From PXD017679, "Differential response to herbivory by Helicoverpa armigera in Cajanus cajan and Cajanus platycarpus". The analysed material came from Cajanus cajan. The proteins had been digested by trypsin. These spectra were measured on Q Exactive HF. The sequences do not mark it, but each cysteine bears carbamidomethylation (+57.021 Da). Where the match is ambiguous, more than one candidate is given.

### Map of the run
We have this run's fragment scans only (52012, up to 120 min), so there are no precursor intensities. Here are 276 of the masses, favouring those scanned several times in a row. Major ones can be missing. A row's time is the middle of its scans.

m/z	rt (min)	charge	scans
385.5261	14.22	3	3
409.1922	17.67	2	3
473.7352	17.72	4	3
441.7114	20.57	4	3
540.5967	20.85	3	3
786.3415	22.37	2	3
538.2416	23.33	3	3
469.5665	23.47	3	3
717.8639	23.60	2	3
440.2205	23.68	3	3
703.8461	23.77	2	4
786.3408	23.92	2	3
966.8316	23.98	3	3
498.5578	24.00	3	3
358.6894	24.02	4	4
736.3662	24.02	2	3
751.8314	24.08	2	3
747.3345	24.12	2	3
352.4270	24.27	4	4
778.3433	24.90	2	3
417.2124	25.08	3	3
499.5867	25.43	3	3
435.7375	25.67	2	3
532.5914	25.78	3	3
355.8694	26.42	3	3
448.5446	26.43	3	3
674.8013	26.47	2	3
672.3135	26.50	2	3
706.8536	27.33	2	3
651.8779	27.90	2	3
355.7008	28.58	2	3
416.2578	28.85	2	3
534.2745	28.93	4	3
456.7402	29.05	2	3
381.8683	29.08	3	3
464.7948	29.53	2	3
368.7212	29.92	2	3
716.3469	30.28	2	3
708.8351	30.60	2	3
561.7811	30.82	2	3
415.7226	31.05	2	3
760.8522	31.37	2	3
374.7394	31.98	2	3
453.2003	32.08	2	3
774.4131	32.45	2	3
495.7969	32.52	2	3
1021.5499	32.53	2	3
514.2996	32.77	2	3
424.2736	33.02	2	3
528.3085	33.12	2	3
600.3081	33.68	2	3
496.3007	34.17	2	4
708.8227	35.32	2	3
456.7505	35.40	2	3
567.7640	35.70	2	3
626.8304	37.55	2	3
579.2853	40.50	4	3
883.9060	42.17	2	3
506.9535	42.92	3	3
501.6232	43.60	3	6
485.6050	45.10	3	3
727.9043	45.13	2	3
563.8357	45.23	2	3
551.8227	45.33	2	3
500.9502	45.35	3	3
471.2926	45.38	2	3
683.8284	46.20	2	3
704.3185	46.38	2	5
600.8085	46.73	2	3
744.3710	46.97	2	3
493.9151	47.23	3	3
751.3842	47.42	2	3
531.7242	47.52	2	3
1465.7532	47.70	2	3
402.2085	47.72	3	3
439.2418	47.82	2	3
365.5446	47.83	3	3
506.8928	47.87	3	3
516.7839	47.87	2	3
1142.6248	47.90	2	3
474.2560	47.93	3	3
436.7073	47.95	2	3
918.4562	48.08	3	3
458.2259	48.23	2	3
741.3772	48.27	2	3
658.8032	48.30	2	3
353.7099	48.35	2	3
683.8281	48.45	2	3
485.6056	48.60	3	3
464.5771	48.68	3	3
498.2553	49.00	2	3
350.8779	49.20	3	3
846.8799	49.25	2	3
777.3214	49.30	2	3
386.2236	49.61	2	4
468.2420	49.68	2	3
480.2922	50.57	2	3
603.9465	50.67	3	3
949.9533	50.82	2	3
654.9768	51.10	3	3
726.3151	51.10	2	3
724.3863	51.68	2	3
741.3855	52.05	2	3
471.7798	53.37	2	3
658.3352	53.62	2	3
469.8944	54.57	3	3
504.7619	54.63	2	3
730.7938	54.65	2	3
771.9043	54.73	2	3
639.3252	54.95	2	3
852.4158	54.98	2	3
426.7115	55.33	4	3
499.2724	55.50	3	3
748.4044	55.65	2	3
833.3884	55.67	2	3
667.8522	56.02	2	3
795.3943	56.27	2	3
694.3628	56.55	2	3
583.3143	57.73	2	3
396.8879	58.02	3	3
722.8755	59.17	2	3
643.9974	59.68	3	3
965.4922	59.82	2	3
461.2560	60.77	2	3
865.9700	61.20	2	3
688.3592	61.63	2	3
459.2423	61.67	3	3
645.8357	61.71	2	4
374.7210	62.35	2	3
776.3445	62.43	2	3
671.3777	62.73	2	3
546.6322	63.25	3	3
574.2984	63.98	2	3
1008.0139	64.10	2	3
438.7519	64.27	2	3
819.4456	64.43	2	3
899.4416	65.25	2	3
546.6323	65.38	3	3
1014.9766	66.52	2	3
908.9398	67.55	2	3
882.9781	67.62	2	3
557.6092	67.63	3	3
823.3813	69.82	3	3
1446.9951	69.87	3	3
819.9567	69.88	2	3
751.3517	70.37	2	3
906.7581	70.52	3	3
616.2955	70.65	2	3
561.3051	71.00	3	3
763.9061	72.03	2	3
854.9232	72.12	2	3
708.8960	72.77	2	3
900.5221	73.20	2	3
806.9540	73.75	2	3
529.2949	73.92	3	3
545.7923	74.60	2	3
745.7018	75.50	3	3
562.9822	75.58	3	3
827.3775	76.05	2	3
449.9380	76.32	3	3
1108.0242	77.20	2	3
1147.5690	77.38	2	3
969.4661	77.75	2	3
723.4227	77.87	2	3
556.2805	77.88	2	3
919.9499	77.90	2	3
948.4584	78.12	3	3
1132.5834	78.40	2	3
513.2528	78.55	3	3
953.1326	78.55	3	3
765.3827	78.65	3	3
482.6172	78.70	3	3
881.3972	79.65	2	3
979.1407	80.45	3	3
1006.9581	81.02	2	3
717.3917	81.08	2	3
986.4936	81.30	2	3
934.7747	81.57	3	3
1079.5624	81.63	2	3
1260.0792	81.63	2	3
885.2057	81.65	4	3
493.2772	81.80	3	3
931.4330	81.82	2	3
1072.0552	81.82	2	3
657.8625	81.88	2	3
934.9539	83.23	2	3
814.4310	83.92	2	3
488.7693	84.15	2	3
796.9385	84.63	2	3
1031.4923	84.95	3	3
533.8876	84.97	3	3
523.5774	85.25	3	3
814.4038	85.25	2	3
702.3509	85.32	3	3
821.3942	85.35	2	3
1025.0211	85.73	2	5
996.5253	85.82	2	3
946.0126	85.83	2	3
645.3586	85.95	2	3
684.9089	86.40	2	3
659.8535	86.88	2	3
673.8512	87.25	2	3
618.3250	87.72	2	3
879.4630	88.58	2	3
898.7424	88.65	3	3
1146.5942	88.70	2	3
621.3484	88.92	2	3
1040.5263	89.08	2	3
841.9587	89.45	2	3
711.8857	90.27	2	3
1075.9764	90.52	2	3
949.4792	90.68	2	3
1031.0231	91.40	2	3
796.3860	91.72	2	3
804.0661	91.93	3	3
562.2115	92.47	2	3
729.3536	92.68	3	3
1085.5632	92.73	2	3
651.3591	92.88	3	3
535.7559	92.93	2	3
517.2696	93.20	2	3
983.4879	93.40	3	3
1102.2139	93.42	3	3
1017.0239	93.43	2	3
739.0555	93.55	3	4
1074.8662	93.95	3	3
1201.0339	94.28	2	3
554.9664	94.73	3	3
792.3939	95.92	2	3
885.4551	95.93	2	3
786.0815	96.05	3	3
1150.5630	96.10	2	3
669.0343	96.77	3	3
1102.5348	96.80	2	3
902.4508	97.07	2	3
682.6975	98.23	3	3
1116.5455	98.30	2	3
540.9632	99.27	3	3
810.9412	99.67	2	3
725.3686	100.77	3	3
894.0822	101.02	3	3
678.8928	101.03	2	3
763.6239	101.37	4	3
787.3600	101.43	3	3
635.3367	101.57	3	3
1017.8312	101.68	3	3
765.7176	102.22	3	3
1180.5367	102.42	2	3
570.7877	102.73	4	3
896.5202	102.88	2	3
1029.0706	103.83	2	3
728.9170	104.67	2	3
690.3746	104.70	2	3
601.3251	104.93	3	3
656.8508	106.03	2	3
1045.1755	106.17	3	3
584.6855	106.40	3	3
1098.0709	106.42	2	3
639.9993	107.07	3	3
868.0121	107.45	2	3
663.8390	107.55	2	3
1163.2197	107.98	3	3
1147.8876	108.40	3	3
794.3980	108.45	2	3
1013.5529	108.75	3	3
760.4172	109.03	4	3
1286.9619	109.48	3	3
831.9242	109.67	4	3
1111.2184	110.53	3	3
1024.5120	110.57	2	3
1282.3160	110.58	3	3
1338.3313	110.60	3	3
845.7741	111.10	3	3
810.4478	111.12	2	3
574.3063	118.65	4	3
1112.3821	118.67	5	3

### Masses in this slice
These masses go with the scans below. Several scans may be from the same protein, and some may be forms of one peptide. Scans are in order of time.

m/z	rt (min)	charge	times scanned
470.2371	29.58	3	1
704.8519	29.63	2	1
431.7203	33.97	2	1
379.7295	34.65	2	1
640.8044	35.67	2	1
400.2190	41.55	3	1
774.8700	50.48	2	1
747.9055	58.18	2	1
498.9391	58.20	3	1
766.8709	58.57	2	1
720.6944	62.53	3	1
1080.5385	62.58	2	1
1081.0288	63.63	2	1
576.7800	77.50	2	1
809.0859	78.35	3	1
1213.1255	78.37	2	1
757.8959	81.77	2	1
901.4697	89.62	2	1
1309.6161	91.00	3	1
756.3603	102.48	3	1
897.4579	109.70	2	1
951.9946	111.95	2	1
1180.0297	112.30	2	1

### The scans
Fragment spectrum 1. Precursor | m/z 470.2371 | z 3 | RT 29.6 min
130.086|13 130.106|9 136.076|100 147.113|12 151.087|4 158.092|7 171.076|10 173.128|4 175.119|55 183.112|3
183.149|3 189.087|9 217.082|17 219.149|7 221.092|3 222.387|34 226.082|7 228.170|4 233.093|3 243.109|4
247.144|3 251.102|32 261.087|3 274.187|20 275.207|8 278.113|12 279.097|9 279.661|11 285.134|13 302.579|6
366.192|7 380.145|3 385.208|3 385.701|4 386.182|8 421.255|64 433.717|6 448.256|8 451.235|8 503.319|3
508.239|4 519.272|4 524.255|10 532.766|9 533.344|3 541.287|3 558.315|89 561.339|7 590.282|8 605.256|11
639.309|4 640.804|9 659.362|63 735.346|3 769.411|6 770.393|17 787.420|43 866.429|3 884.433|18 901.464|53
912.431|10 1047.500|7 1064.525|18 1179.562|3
Peak annotations: 136.076 [immonium Y], 158.092 [y(1)-NH3], 175.119 [y(1)], 189.087 [int(TD-CO)], 217.082 [int(TD)], 219.149 [int(FV-CO)], 243.109 [int(NQ)], 247.144 [int(FV)], 251.102 [int(DY-CO)], 274.187 [y(2)], 278.113 [int(YN)], 279.097 [int(DY)], 279.661 [y(4)++], 285.134 [int(HF)], 380.145 [int(TDY)], 385.208 [y(6)-H2O++], 385.701 [y(6)-NH3++], 386.182 [int(THF)], 421.255 [y(3)], 451.235 [y(7)++], 508.239 [b(4)], 524.255 [y(8)-NH3++], 532.766 [y(8)++], 541.287 [y(4)-NH3], 558.315 [y(4)], 590.282 [y(9)++], 605.256 [b(5)-NH3], 640.804 [y(10)++], 659.362 [y(5)], 769.411 [y(6)-H2O], 770.393 [y(6)-NH3], 787.420 [y(6)], 884.433 [y(7)-NH3], 901.464 [y(7)], 1047.500 [y(8)-NH3], 1064.525 [y(8)], 1179.562 [y(9)]
Assignment: KTDYNQTHFVR
Reliability: 99%
Also possible: none

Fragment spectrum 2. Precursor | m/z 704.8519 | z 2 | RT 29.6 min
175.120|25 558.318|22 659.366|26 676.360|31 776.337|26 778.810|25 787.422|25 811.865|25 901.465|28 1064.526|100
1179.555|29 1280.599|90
Same neutral mass as scan 1, in a different charge state and at about the same time. Recurring here: scan 1's y(1), y(4), y(5), y(6), y(7), y(8) and y(9).
Peak annotations: 175.120 [y(1)], 558.318 [y(4)], 659.366 [y(5)], 787.422 [y(6)], 901.465 [y(7)], 1064.526 [y(8)], 1179.555 [y(9)], 1280.599 [y(10)]
Assignment: KTDYNQTHFVR
Reliability: 99%
Also possible: none

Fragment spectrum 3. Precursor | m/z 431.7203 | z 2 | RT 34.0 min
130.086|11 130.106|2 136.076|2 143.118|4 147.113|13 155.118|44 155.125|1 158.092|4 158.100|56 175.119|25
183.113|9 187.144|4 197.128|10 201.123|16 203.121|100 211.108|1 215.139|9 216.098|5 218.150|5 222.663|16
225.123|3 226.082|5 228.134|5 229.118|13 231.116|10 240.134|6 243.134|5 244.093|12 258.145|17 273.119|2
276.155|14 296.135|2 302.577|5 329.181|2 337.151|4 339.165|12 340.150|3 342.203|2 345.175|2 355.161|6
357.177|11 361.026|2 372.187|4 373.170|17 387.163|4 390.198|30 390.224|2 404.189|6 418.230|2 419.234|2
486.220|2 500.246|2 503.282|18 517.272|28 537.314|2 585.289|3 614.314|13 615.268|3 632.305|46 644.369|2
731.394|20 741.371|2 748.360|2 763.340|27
Peak annotations: 130.086 [y(1)-NH3], 147.113 [y(1)], 203.121 [a(2)], 231.116 [b(2)], 258.145 [y(2)-H2O], 276.155 [y(2)], 339.165 [int(EIN-H2O)], 342.203 [int(VEI)], 357.177 [int(EIN)], 372.187 [y(3)-H2O], 373.170 [y(3)-NH3], 390.198 [y(3)], 486.220 [int(EINE)], 503.282 [y(4)], 614.314 [y(5)-H2O], 731.394 [y(6)]
Assignment: MVEINEK
Reliability: 98%
Also possible: none

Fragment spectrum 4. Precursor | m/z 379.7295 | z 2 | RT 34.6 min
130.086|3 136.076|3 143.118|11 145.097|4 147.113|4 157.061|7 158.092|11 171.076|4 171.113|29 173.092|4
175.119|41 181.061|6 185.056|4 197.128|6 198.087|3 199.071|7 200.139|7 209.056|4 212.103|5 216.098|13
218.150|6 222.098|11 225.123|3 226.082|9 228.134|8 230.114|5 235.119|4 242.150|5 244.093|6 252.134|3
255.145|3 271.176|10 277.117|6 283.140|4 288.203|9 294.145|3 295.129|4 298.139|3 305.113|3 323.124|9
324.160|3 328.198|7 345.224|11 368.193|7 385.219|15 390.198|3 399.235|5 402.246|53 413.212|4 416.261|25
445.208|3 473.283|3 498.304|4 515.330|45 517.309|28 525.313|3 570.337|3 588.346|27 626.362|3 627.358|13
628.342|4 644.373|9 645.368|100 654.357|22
Peak annotations: 143.118 [a(2)], 145.097 [int(AT-CO)], 158.092 [y(1)-NH3], 171.113 [b(2)], 173.092 [int(AT)], 175.119 [y(1)], 212.103 [int(GAT-H2O)], 230.114 [int(GAT)], 242.150 [b(3)], 271.176 [y(2)-NH3], 288.203 [y(2)], 328.198 [y(3)-NH3], 345.224 [y(3)], 399.235 [y(4)-NH3], 416.261 [y(4)], 517.309 [y(5)], 570.337 [y(6)-H2O], 588.346 [y(6)], 627.358 [y(7)-H2O], 628.342 [y(7)-NH3], 645.368 [y(7)]
Assignment: LGATAGLR
Reliability: 99%
Also possible: none

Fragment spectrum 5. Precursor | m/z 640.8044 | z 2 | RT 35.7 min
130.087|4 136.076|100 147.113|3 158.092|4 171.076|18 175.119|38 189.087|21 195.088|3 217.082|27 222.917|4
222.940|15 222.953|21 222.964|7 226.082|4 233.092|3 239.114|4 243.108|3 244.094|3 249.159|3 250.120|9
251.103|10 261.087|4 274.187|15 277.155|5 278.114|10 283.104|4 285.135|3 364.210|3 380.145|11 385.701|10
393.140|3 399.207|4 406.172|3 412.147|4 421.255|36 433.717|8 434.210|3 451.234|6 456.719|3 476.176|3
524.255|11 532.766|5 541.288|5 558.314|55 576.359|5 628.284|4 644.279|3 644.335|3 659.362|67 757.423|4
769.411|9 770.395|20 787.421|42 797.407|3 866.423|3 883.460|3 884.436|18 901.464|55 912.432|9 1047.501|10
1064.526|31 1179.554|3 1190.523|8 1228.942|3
Compared with scan 2, the neutral mass is about 128.10 Da lighter. Recurring here: that scan's y(1), y(4), y(5), y(6), y(7), y(8) and y(9).
Peak annotations: 136.076 [immonium Y], 158.092 [y(1)-NH3], 175.119 [y(1)], 189.087 [a(2)], 217.082 [b(2)], 239.114 [int(TH)], 243.108 [int(NQ)], 250.120 [int(YN-CO)], 274.187 [y(2)], 278.114 [int(YN)], 285.135 [int(HF)], 380.145 [b(3)], 385.701 [y(6)-NH3++], 393.140 [int(DYN)], 406.172 [int(YNQ)], 421.255 [y(3)], 451.234 [y(7)++], 476.176 [b(4)-H2O], 524.255 [y(8)-NH3++], 532.766 [y(8)++], 541.288 [y(4)-NH3], 558.314 [y(4)], 659.362 [y(5)], 769.411 [y(6)-H2O], 770.395 [y(6)-NH3], 787.421 [y(6)], 883.460 [y(7)-H2O], 884.436 [y(7)-NH3], 901.464 [y(7)], 1047.501 [y(8)-NH3], 1064.526 [y(8)], 1179.554 [y(9)]
Assignment: TDYNQTHFVR
Reliability: 99%
Also possible: none

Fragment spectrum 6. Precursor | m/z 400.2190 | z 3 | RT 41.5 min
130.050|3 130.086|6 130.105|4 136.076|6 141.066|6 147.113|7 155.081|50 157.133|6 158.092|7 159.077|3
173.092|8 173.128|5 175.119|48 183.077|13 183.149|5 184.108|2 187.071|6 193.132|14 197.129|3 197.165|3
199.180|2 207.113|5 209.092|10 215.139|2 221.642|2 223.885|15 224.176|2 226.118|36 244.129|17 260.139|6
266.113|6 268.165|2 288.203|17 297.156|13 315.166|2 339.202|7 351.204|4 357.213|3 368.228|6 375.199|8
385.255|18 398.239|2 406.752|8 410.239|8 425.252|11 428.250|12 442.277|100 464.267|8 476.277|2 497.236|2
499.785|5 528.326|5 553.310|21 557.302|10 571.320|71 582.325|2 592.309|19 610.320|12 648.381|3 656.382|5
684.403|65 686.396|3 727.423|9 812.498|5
Peak annotations: 155.081 [int(GP)], 158.092 [y(1)-NH3], 159.077 [int(AD-CO)], 173.092 [a(2)], 175.119 [y(1)], 183.077 [b(2)-H2O], 187.071 [int(AD)], 193.132 [y(3)++], 221.642 [y(4)++], 244.129 [a(3)], 268.165 [int(GPL)], 288.203 [y(2)], 315.166 [int(ADK)], 357.213 [int(DKL)], 368.228 [y(3)-NH3], 385.255 [y(3)], 398.239 [y(7)-NH3++], 406.752 [y(7)++], 425.252 [y(4)-NH3], 428.250 [int(ADKL)], 442.277 [y(4)], 464.267 [y(8)++], 497.236 [b(5)-H2O], 499.785 [y(9)++], 553.310 [y(5)-H2O], 571.320 [y(5)], 610.320 [b(6)-H2O], 684.403 [y(6)], 812.498 [y(7)]
Assignment: EAADKLEGPLR
Reliability: 99%
Also possible: none

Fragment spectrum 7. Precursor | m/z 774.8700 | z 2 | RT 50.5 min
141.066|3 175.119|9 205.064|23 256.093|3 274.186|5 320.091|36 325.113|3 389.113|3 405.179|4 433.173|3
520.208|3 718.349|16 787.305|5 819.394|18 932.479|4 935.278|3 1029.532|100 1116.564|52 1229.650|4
Peak annotations: 141.066 [b(2)-CH4SO], 175.119 [y(1)], 205.064 [b(2)], 256.093 [b(3)-CH4SO], 274.186 [y(2)], 320.091 [b(3)], 405.179 [a(4)], 433.173 [b(4)], 520.208 [b(5)], 718.349 [y(7)], 819.394 [y(8)], 932.479 [y(9)], 1029.532 [y(10)], 1116.564 [y(11)], 1229.650 [y(12)]
Assignment: M[+15.9949]GDISPLTGSNGEVR
Reliability: 99%
Also possible: none

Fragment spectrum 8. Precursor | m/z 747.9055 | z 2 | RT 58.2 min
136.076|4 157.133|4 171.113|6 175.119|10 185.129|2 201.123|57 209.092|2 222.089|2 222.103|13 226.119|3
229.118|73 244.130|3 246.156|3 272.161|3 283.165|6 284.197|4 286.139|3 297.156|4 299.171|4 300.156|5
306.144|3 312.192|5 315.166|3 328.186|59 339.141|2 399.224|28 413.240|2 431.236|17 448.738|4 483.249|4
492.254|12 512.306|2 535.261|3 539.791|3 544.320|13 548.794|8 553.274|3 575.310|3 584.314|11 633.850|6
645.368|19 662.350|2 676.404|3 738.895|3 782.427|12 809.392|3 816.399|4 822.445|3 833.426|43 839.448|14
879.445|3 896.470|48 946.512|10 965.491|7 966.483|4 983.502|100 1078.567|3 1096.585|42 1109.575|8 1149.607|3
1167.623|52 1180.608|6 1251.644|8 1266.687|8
Peak annotations: 157.133 [int(AL-CO)], 171.113 [int(VA)], 175.119 [y(1)], 185.129 [int(AL)], 201.123 [a(2)], 229.118 [b(2)], 246.156 [y(2)], 272.161 [int(ALS)], 284.197 [int(LVA)], 299.171 [int(IGQ)], 328.186 [b(3)], 339.141 [int(SGGH)], 399.224 [b(4)], 431.236 [y(4)], 448.738 [y(9)++], 483.249 [y(10)-H2O++], 492.254 [y(10)++], 512.306 [b(5)], 539.791 [y(11)-H2O++], 544.320 [y(5)], 548.794 [y(11)++], 575.310 [y(12)-H2O++], 584.314 [y(12)++], 633.850 [y(13)++], 645.368 [y(6)], 738.895 [parent-H2O++], 782.427 [y(7)], 839.448 [y(8)], 879.445 [y(9)-NH3], 896.470 [y(9)], 965.491 [y(10)-H2O], 966.483 [y(10)-NH3], 983.502 [y(10)], 1078.567 [y(11)-H2O], 1096.585 [y(11)], 1149.607 [y(12)-H2O], 1167.623 [y(12)], 1266.687 [y(13)]
Assignment: DLVALSGGHTIGQAR
Reliability: 99%
Also possible: none
Likely interfering peptide: DKAAYIPGINYNR/2 at m/z 747.89, with 244.130 [b(2)], 315.166 [b(3)], 662.350 [b(6)], 833.426 [y(7)], 946.512 [y(8)], 1109.575 [y(9)], 1180.608 [y(10)], 1251.644 [y(11)]

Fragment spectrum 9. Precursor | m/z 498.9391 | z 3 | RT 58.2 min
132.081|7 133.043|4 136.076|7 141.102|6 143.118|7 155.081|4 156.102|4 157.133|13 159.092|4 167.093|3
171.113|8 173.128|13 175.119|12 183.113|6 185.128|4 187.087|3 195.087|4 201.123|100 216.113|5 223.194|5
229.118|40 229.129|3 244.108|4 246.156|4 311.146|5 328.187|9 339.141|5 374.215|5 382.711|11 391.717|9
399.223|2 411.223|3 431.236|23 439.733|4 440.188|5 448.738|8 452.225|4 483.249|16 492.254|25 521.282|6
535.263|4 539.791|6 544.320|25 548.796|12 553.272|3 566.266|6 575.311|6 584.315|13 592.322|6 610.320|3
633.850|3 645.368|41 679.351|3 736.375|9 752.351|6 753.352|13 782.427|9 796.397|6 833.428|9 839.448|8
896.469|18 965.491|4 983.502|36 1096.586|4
Same neutral mass as scan 8, in a different charge state and at about the same time. The peaks in common include that scan's y(9), y(9)++, y(10), y(10)++, y(11), y(11)++, y(12)++ and y(13)++.
Peak annotations: 143.118 [int(VA-CO)], 157.133 [int(AL-CO)], 167.093 [int(GH-CO)], 171.113 [int(VA)], 175.119 [y(1)], 185.128 [int(AL)], 195.087 [int(GH)], 201.123 [a(2)], 229.118 [b(2)], 229.129 [y(2)-NH3], 246.156 [y(2)], 328.187 [b(3)], 339.141 [int(SGGH)], 374.215 [y(3)], 382.711 [y(7)-H2O++], 391.717 [y(7)++], 399.223 [b(4)], 411.223 [y(8)-H2O++], 431.236 [y(4)], 439.733 [y(9)-H2O++], 448.738 [y(9)++], 483.249 [y(10)-H2O++], 492.254 [y(10)++], 539.791 [y(11)-H2O++], 544.320 [y(5)], 548.796 [y(11)++], 575.311 [y(12)-H2O++], 584.315 [y(12)++], 633.850 [y(13)++], 645.368 [y(6)], 782.427 [y(7)], 839.448 [y(8)], 896.469 [y(9)], 965.491 [y(10)-H2O], 983.502 [y(10)], 1096.586 [y(11)]
Assignment: DLVALSGGHTIGQAR
Reliability: 99%
Also possible: none
Likely interfering peptide: DKAAYIPGINYNR/3 at m/z 498.93, with 452.225 [y(3)], 566.266 [y(4)], 679.351 [y(5)], 736.375 [y(6)], 833.428 [y(7)]

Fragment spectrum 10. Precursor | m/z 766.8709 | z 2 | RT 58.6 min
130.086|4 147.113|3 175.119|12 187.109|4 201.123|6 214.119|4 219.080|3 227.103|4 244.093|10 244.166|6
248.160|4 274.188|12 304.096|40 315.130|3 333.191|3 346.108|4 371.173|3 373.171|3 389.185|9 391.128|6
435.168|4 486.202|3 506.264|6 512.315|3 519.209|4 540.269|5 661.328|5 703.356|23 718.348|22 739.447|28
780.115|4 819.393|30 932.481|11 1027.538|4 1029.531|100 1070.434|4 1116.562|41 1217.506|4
Compared with scan 7, the neutral mass is about 16.00 Da lighter. Recurring here: that scan's y(1), y(2), y(7), y(8), y(9), y(10) and y(11). Moved by the same mass: scan 7's b(3) to 304.096.
Peak annotations: 175.119 [y(1)], 201.123 [int(IS)], 274.188 [y(2)], 304.096 [b(3)], 373.171 [int(GDIS)], 486.202 [b(5)-H2O], 506.264 [y(10)-H2O++], 661.328 [y(6)], 718.348 [y(7)], 819.393 [y(8)], 932.481 [y(9)], 1029.531 [y(10)], 1116.562 [y(11)]
Assignment: MGDISPLTGSNGEVR
Reliability: 99%
Also possible: none

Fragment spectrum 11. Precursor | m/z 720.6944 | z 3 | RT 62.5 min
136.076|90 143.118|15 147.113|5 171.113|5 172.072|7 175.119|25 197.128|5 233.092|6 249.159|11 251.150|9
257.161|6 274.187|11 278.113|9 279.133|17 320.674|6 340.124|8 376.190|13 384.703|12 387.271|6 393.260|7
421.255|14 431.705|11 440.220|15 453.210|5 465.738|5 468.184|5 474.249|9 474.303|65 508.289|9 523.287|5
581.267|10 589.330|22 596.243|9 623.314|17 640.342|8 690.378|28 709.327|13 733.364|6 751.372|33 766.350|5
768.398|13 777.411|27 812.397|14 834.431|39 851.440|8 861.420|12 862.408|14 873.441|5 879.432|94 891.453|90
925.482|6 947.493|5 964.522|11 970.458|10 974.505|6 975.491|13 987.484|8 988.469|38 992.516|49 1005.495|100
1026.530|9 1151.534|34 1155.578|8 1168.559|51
Peak annotations: 136.076 [immonium Y], 143.118 [a(2)], 171.113 [b(2)], 172.072 [int(NG)], 175.119 [y(1)], 251.150 [int(LH)], 257.161 [y(2)-NH3], 274.187 [y(2)], 278.113 [int(YN)], 340.124 [int(HSD)], 376.190 [b(7)++], 387.271 [y(3)], 393.260 [a(4)], 421.255 [b(4)], 431.705 [b(8)-NH3++], 440.220 [b(8)++], 453.210 [int(LHSD)], 468.184 [int(HSDQ)], 474.303 [y(4)], 508.289 [b(5)], 589.330 [y(5)], 623.314 [b(6)], 690.378 [y(6)], 733.364 [b(7)-H2O], 751.372 [b(7)], 777.411 [y(7)], 834.431 [y(8)], 851.440 [a(8)], 861.420 [b(8)-H2O], 862.408 [b(8)-NH3], 873.441 [y(9)-H2O], 879.432 [b(8)], 891.453 [y(9)], 964.522 [a(9)], 974.505 [b(9)-H2O], 975.491 [b(9)-NH3], 987.484 [y(10)-H2O], 988.469 [y(10)-NH3], 992.516 [b(9)], 1005.495 [y(10)], 1151.534 [y(11)-NH3], 1155.578 [b(10)], 1168.559 [y(11)]
Assignment: GLLHSDQQLYNGGSTDSIVR
Reliability: 99%
Also possible: none

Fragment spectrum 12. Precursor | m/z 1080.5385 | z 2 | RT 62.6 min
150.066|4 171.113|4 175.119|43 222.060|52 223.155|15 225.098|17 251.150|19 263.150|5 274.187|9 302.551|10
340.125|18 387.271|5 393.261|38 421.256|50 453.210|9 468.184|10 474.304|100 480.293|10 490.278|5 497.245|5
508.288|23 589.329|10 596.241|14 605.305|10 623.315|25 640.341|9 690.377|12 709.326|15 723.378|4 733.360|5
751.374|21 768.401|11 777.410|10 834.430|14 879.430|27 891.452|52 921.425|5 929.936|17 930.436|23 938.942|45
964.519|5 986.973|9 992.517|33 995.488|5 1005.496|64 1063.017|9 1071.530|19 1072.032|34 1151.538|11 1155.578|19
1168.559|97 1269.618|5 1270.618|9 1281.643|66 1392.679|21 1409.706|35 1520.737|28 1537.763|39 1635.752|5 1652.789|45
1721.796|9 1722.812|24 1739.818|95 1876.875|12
Same neutral mass as scan 11, at another charge and at about the same time. The peaks in common include scan 11's y(4), y(5), y(6), y(7), y(8), y(9), y(10) and y(11).
Peak annotations: 171.113 [b(2)], 175.119 [y(1)], 223.155 [int(LH-CO)], 225.098 [int(HS)], 251.150 [int(LH)], 274.187 [y(2)], 340.125 [int(HSD)], 387.271 [y(3)], 393.261 [a(4)], 421.256 [b(4)], 453.210 [int(LHSD)], 468.184 [int(HSDQ)], 474.304 [y(4)], 480.293 [a(5)], 490.278 [b(5)-H2O], 508.288 [b(5)], 589.329 [y(5)], 605.305 [b(6)-H2O], 623.315 [b(6)], 690.377 [y(6)], 723.378 [a(7)], 733.360 [b(7)-H2O], 751.374 [b(7)], 777.410 [y(7)], 834.430 [y(8)], 879.430 [b(8)], 891.452 [y(9)], 929.936 [y(17)-H2O++], 930.436 [y(17)-NH3++], 938.942 [y(17)++], 964.519 [a(9)], 986.973 [y(18)-NH3++], 992.517 [b(9)], 995.488 [y(18)++], 1005.496 [y(10)], 1071.530 [parent-H2O++], 1072.032 [parent-NH3++], 1151.538 [y(11)-NH3], 1155.578 [b(10)], 1168.559 [y(11)], 1269.618 [b(11)], 1270.618 [b(11) 13C], 1281.643 [y(12)], 1392.679 [y(13)-NH3], 1409.706 [y(13)], 1520.737 [y(14)-NH3], 1537.763 [y(14)], 1635.752 [y(15)-NH3], 1652.789 [y(15)], 1721.796 [y(16)-H2O], 1739.818 [y(16)], 1876.875 [y(17)]
Assignment: GLLHSDQQLYNGGSTDSIVR
Reliability: 99%
Also possible: none

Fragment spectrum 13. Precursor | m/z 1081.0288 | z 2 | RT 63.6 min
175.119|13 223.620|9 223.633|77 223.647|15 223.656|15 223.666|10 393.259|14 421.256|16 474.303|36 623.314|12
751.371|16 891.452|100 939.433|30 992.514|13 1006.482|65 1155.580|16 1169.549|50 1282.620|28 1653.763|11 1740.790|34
Against scan 12, the neutral mass is about 0.98 Da heavier. Recurring here: that scan's b(4), b(6), b(7), b(9), b(10), y(1), y(4) and y(9). Moved by the same mass: that scan's y(10) to 1006.482, y(11) to 1169.549, y(12) to 1282.620, y(15) to 1653.763, y(16) to 1740.790.
Peak annotations: 175.119 [y(1)], 393.259 [a(4)], 421.256 [b(4)], 474.303 [y(4)], 623.314 [b(6)], 751.371 [b(7)], 891.452 [y(9)], 939.433 [y(17)++], 992.514 [b(9)], 1006.482 [y(10)], 1155.580 [b(10)], 1169.549 [y(11)], 1282.620 [y(12)], 1653.763 [y(15)], 1740.790 [y(16)]
Assignment: GLLHSDQQLYN[+0.9840]GGSTDSIVR
Reliability: 99%
Also possible: none

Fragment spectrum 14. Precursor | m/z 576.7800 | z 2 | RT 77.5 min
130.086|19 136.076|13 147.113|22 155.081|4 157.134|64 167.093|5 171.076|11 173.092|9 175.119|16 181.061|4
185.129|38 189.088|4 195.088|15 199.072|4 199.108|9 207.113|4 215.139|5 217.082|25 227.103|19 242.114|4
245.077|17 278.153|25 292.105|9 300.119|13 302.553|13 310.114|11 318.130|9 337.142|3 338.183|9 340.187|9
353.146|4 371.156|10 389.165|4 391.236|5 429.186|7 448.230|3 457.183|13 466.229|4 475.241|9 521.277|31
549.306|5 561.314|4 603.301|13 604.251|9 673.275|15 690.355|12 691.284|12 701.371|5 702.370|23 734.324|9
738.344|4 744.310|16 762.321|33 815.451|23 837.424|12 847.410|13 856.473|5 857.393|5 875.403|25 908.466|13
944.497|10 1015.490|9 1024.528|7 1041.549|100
Peak annotations: 130.086 [y(1)-NH3], 147.113 [y(1)], 167.093 [a(2)], 195.088 [b(2)], 278.153 [y(2)], 292.105 [b(3)-H2O], 310.114 [b(3)], 337.142 [b(6)-H2O++], 391.236 [y(3)], 429.186 [a(4)], 457.183 [b(4)], 549.306 [y(5)], 604.251 [b(5)], 673.275 [b(6)-H2O], 691.284 [b(6)], 734.324 [a(7)], 744.310 [b(7)-H2O], 762.321 [b(7)], 847.410 [a(8)], 857.393 [b(8)-H2O], 875.403 [b(8)], 1015.490 [y(9)]
Assignment: HGDFFSALMK
Reliability: 99%
Also possible: none
Likely interfering peptide: ALATSEIPEIVQHYR/3 at m/z 576.31, with 175.119 [y(1)], 185.129 [b(2)], 338.183 [y(2)], 475.241 [y(3)], 603.301 [y(4)], 702.370 [y(5)], 815.451 [y(6)], 944.497 [y(7)], 1041.549 [y(8)]

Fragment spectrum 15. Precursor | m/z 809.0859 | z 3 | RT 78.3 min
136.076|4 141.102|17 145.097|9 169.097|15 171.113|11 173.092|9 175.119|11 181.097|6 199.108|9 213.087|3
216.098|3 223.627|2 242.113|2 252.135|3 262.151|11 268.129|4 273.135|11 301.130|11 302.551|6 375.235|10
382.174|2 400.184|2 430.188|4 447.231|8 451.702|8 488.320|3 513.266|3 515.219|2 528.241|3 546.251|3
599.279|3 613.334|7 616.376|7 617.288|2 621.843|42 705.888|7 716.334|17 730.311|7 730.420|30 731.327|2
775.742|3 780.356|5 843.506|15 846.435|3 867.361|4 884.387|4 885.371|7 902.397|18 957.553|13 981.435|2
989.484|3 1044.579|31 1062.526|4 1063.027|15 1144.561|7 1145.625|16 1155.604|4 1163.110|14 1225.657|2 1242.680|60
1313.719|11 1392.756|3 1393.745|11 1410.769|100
Peak annotations: 141.102 [int(PA-CO)], 145.097 [a(2)], 169.097 [int(PA)], 171.113 [int(GI)], 173.092 [b(2)], 175.119 [y(1)], 181.097 [int(PT-H2O)], 199.108 [int(PT)], 216.098 [int(SQ)], 242.113 [b(3)-H2O], 262.151 [y(2)], 375.235 [y(3)], 400.184 [int(PTSN)], 488.320 [y(4)], 513.266 [int(PTSNL)], 528.241 [b(6)-H2O], 546.251 [b(6)], 599.279 [b(7)-H2O], 613.334 [y(11)-NH3++], 616.376 [y(5)], 617.288 [b(7)], 621.843 [y(11)++], 705.888 [y(13)++], 730.420 [y(6)], 731.327 [b(8)], 843.506 [y(7)], 884.387 [b(10)-H2O], 885.371 [b(10)-NH3], 902.397 [b(10)], 957.553 [y(8)], 1044.579 [y(9)], 1145.625 [y(10)], 1225.657 [y(11)-NH3], 1242.680 [y(11)], 1313.719 [y(12)], 1392.756 [y(13)-H2O], 1393.745 [y(13)-NH3], 1410.769 [y(13)]
Assignment: TASQSAANNGIPAPTSNLNQLISR
Reliability: 99%
Also possible: none

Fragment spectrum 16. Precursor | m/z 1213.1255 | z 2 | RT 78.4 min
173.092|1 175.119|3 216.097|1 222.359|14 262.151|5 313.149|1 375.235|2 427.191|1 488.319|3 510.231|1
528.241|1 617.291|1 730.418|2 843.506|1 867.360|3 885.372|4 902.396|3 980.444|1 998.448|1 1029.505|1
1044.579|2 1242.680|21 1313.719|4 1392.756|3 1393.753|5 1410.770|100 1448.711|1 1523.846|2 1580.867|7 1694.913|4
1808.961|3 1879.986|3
The same neutral mass as scan 15, at another charge and at about the same time. The peaks in common include scan 15's y(3), y(4), y(6), y(7), y(9), y(11), y(12) and y(13).
Peak annotations: 173.092 [b(2)], 175.119 [y(1)], 216.097 [int(SQ)], 262.151 [y(2)], 375.235 [y(3)], 488.319 [y(4)], 528.241 [b(6)-H2O], 617.291 [b(7)], 730.418 [y(6)], 843.506 [y(7)], 885.372 [b(10)-NH3], 902.396 [b(10)], 998.448 [b(11)-NH3], 1044.579 [y(9)], 1242.680 [y(11)], 1313.719 [y(12)], 1392.756 [y(13)-H2O], 1393.753 [y(13)-NH3], 1410.770 [y(13)], 1523.846 [y(14)], 1580.867 [y(15)], 1694.913 [y(16)], 1808.961 [y(17)], 1879.986 [y(18)]
Assignment: TASQSAANNGIPAPTSNLNQLISR
Reliability: 99%
Also possible: none

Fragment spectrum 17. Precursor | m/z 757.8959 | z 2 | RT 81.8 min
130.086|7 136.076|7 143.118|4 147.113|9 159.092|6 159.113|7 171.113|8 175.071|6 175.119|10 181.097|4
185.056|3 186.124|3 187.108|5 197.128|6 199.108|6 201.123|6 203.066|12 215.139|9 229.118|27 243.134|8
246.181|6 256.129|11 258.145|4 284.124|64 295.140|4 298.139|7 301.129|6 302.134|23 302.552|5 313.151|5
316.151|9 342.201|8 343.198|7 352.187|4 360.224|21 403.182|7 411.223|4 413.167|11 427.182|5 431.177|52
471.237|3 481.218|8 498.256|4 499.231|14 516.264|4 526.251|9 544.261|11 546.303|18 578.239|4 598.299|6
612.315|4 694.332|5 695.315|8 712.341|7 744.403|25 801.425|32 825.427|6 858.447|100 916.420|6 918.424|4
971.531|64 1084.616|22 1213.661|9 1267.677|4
Peak annotations: 130.086 [y(1)-NH3], 143.118 [int(LG-CO)], 147.113 [y(1)], 159.092 [immonium W], 159.113 [int(SV-CO)], 171.113 [int(LG)], 175.071 [a(2)], 181.097 [int(PT-H2O)], 185.056 [b(2)-H2O], 187.108 [int(SV)], 199.108 [int(PT)], 201.123 [int(VE-CO)], 203.066 [b(2)], 215.139 [int(EI-CO)], 229.118 [int(VE)], 243.134 [int(EI)], 246.181 [y(2)], 256.129 [int(GPT)], 284.124 [b(3)-H2O], 298.139 [int(SVE-H2O)], 301.129 [int(WN)], 302.134 [b(3)], 313.151 [int(GGPT)], 316.151 [int(SVE)], 342.201 [int(VEI)], 343.198 [y(3)-NH3], 360.224 [y(3)], 403.182 [a(4)], 413.167 [b(4)-H2O], 431.177 [b(4)], 499.231 [int(PTWN)], 516.264 [a(5)], 526.251 [b(5)-H2O], 544.261 [b(5)], 546.303 [y(4)], 598.299 [int(PTWNV)], 744.403 [y(6)], 801.425 [y(7)], 858.447 [y(8)], 971.531 [y(9)], 1084.616 [y(10)], 1213.661 [y(11)]
Assignment: DSVEILGGPTWNVK
Reliability: 99%
Also possible: none

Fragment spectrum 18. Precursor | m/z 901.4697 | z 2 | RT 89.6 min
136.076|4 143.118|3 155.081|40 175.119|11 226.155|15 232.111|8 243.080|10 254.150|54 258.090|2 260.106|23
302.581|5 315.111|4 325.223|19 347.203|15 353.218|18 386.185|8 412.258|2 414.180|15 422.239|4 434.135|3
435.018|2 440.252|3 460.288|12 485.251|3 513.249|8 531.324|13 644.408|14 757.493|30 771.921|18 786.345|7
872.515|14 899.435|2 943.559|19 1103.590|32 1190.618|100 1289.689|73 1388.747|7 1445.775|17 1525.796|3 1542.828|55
Peak annotations: 155.081 [int(PG)], 175.119 [y(1)], 232.111 [a(2)], 254.150 [int(PGV)], 258.090 [int(CP)], 260.106 [b(2)], 315.111 [int(CPG)], 347.203 [y(3)], 353.218 [int(PGVV)], 386.185 [a(4)], 414.180 [b(4)], 434.135 [int(SCAD)], 440.252 [int(PGVVS)], 460.288 [y(4)], 485.251 [a(5)], 513.249 [b(5)], 531.324 [y(5)], 644.408 [y(6)], 757.493 [y(7)], 771.921 [y(15)++], 872.515 [y(8)], 943.559 [y(9)], 1103.590 [y(10)], 1190.618 [y(11)], 1289.689 [y(12)], 1388.747 [y(13)], 1445.775 [y(14)], 1525.796 [y(15)-NH3], 1542.828 [y(15)]
Assignment: VCPGVVSCADILAITAR
Reliability: 99%
Also possible: none

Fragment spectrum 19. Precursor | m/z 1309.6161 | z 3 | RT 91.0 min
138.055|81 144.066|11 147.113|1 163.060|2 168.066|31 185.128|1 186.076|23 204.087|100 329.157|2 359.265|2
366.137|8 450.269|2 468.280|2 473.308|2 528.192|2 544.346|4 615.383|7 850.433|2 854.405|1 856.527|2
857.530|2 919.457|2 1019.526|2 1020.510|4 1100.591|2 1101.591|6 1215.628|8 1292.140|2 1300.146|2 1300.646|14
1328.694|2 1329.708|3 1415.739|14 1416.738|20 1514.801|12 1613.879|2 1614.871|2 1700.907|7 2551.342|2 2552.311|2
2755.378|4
Peak annotations: nothing assigned
Assignment: no peptide assigned

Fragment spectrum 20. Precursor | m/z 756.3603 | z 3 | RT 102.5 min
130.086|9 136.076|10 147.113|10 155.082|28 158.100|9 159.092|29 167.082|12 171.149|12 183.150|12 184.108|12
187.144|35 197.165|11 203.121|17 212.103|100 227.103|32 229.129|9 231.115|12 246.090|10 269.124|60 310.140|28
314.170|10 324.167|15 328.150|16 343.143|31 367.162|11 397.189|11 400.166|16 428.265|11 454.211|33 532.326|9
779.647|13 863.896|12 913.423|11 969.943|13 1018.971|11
Peak annotations: nothing assigned
Assignment: unidentified

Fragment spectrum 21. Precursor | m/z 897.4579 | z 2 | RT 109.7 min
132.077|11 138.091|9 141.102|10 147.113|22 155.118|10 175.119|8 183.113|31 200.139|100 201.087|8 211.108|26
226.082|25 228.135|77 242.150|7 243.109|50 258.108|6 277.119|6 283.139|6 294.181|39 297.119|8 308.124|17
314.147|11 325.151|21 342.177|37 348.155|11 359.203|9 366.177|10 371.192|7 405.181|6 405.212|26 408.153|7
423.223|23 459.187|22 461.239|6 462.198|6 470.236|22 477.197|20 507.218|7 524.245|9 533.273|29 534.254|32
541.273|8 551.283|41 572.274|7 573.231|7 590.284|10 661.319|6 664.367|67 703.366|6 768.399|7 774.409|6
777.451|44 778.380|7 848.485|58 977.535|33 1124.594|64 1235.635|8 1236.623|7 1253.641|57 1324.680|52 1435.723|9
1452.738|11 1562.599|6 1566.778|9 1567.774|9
Peak annotations: 147.113 [y(1)], 200.139 [a(2)], 201.087 [int(AE)], 211.108 [b(2)-NH3], 228.135 [b(2)], 242.150 [int(LQ)], 243.109 [int(NQ)], 258.108 [int(QE)], 277.119 [int(EF)], 294.181 [y(2)], 314.147 [int(NQA)], 325.151 [b(3)-NH3], 342.177 [b(3)], 348.155 [int(AEF)], 371.192 [int(LQE)], 405.212 [y(3)-H2O], 423.223 [y(3)], 461.239 [int(FEAL)], 470.236 [b(4)], 477.197 [int(AEFE)], 524.245 [b(5)-NH3], 533.273 [y(4)-H2O], 534.254 [y(4)-NH3], 541.273 [b(5)], 551.283 [y(4)], 664.367 [y(5)], 777.451 [y(6)], 848.485 [y(7)], 977.535 [y(8)], 1124.594 [y(9)], 1235.635 [y(10)-H2O], 1236.623 [y(10)-NH3], 1253.641 [y(10)], 1324.680 [y(11)], 1435.723 [y(12)-NH3], 1452.738 [y(12)], 1566.778 [y(13)], 1567.774 [y(13) 13C]
Assignment: NLNQAEFEALLQEFK
Reliability: 99%
Also possible: none

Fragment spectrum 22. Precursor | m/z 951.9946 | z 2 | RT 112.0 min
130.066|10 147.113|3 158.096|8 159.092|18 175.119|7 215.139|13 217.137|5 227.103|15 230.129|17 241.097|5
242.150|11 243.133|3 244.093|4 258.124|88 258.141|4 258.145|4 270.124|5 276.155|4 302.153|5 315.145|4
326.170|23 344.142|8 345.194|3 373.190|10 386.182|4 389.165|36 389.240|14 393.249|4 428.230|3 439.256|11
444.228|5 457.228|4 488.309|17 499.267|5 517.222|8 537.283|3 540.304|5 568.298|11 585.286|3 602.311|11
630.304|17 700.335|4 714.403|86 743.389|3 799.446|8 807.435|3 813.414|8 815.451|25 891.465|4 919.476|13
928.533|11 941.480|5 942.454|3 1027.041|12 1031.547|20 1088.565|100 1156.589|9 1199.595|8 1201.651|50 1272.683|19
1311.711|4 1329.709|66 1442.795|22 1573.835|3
Peak annotations: nothing assigned
Assignment: unidentified

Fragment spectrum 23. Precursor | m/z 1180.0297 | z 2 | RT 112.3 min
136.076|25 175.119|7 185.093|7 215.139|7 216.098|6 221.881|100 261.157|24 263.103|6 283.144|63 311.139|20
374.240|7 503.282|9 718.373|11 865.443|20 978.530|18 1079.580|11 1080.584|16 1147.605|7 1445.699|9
Peak annotations: 136.076 [immonium Y], 215.139 [int(TL)], 216.098 [int(NT)], 261.157 [y(2)], 263.103 [int(DF)], 283.144 [a(2)], 311.139 [b(2)], 374.240 [y(3)], 503.282 [y(4)], 718.373 [y(6)], 865.443 [y(7)], 978.530 [y(8)], 1079.580 [y(9)], 1080.584 [y(9) 13C]
Assignment: FYTTDFDEMETLFNTEINK at M+1
Reliability: 90%
Also possible: none

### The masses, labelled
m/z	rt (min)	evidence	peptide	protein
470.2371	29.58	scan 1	KTDYNQTHFVR	magnesium-protoporphyrin IX monomethyl ester (oxidative) cyclase (A0A151TAJ7)
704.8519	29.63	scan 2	KTDYNQTHFVR	magnesium-protoporphyrin IX monomethyl ester (oxidative) cyclase (A0A151TAJ7)
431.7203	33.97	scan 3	MVEINEK	magnesium-protoporphyrin IX monomethyl ester (oxidative) cyclase (A0A151TAJ7)
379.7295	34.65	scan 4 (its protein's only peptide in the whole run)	LGATAGLR	Nucleoside-triphosphatase (A0A151SEQ2) (rests on one peptide)
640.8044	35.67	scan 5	TDYNQTHFVR	magnesium-protoporphyrin IX monomethyl ester (oxidative) cyclase (A0A151TAJ7)
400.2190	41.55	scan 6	EAADKLEGPLR	magnesium-protoporphyrin IX monomethyl ester (oxidative) cyclase (A0A151TAJ7)
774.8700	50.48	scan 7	M[+15.9949]GDISPLTGSNGEVR	peroxidase (A0A151TR07)
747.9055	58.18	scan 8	DLVALSGGHTIGQAR	peroxidase (A0A151TR07)
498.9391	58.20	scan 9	DLVALSGGHTIGQAR	peroxidase (A0A151TR07)
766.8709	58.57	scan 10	MGDISPLTGSNGEVR	peroxidase (A0A151TR07)
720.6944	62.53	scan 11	GLLHSDQQLYNGGSTDSIVR	peroxidase (A0A151TR07)
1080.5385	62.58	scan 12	GLLHSDQQLYNGGSTDSIVR	peroxidase (A0A151TR07)
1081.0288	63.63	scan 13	GLLHSDQQLYN[+0.9840]GGSTDSIVR	peroxidase (A0A151TR07)
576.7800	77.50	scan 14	HGDFFSALMK	magnesium-protoporphyrin IX monomethyl ester (oxidative) cyclase (A0A151TAJ7)
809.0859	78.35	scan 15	TASQSAANNGIPAPTSNLNQLISR	peroxidase (A0A151TR07)
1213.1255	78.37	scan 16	TASQSAANNGIPAPTSNLNQLISR	peroxidase (A0A151TR07)
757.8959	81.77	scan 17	DSVEILGGPTWNVK	peroxidase (A0A151TR07)
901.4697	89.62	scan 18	VCPGVVSCADILAITAR	peroxidase (A0A151TR07)
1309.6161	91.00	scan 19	unlabelled	-
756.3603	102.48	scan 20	unlabelled	-
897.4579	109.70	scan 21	NLNQAEFEALLQEFK	magnesium-protoporphyrin IX monomethyl ester (oxidative) cyclase (A0A151TAJ7)
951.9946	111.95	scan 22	unlabelled	-
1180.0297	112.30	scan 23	FYTTDFDEMETLFNTEINK at M+1	magnesium-protoporphyrin IX monomethyl ester (oxidative) cyclase (A0A151TAJ7)

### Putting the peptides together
- Scans 1, 2, 3, 5, 6, 14, 21 and 23: 7 peptides of magnesium-protoporphyrin IX monomethyl ester (oxidative) cyclase (KK1_018640, A0A151TAJ7). These scans cover residues 84-127, 133-143, 273-282 and 363-369 of its 423 residues.
- Scans 7, 8, 9, 10, 11, 12, 13, 15, 16, 17 and 18: 6 peptides of peroxidase (KK1_008660, A0A151TR07). These scans cover residues 59-89, 97-120, 130-144, 205-224 and 244-258 of its 265 residues.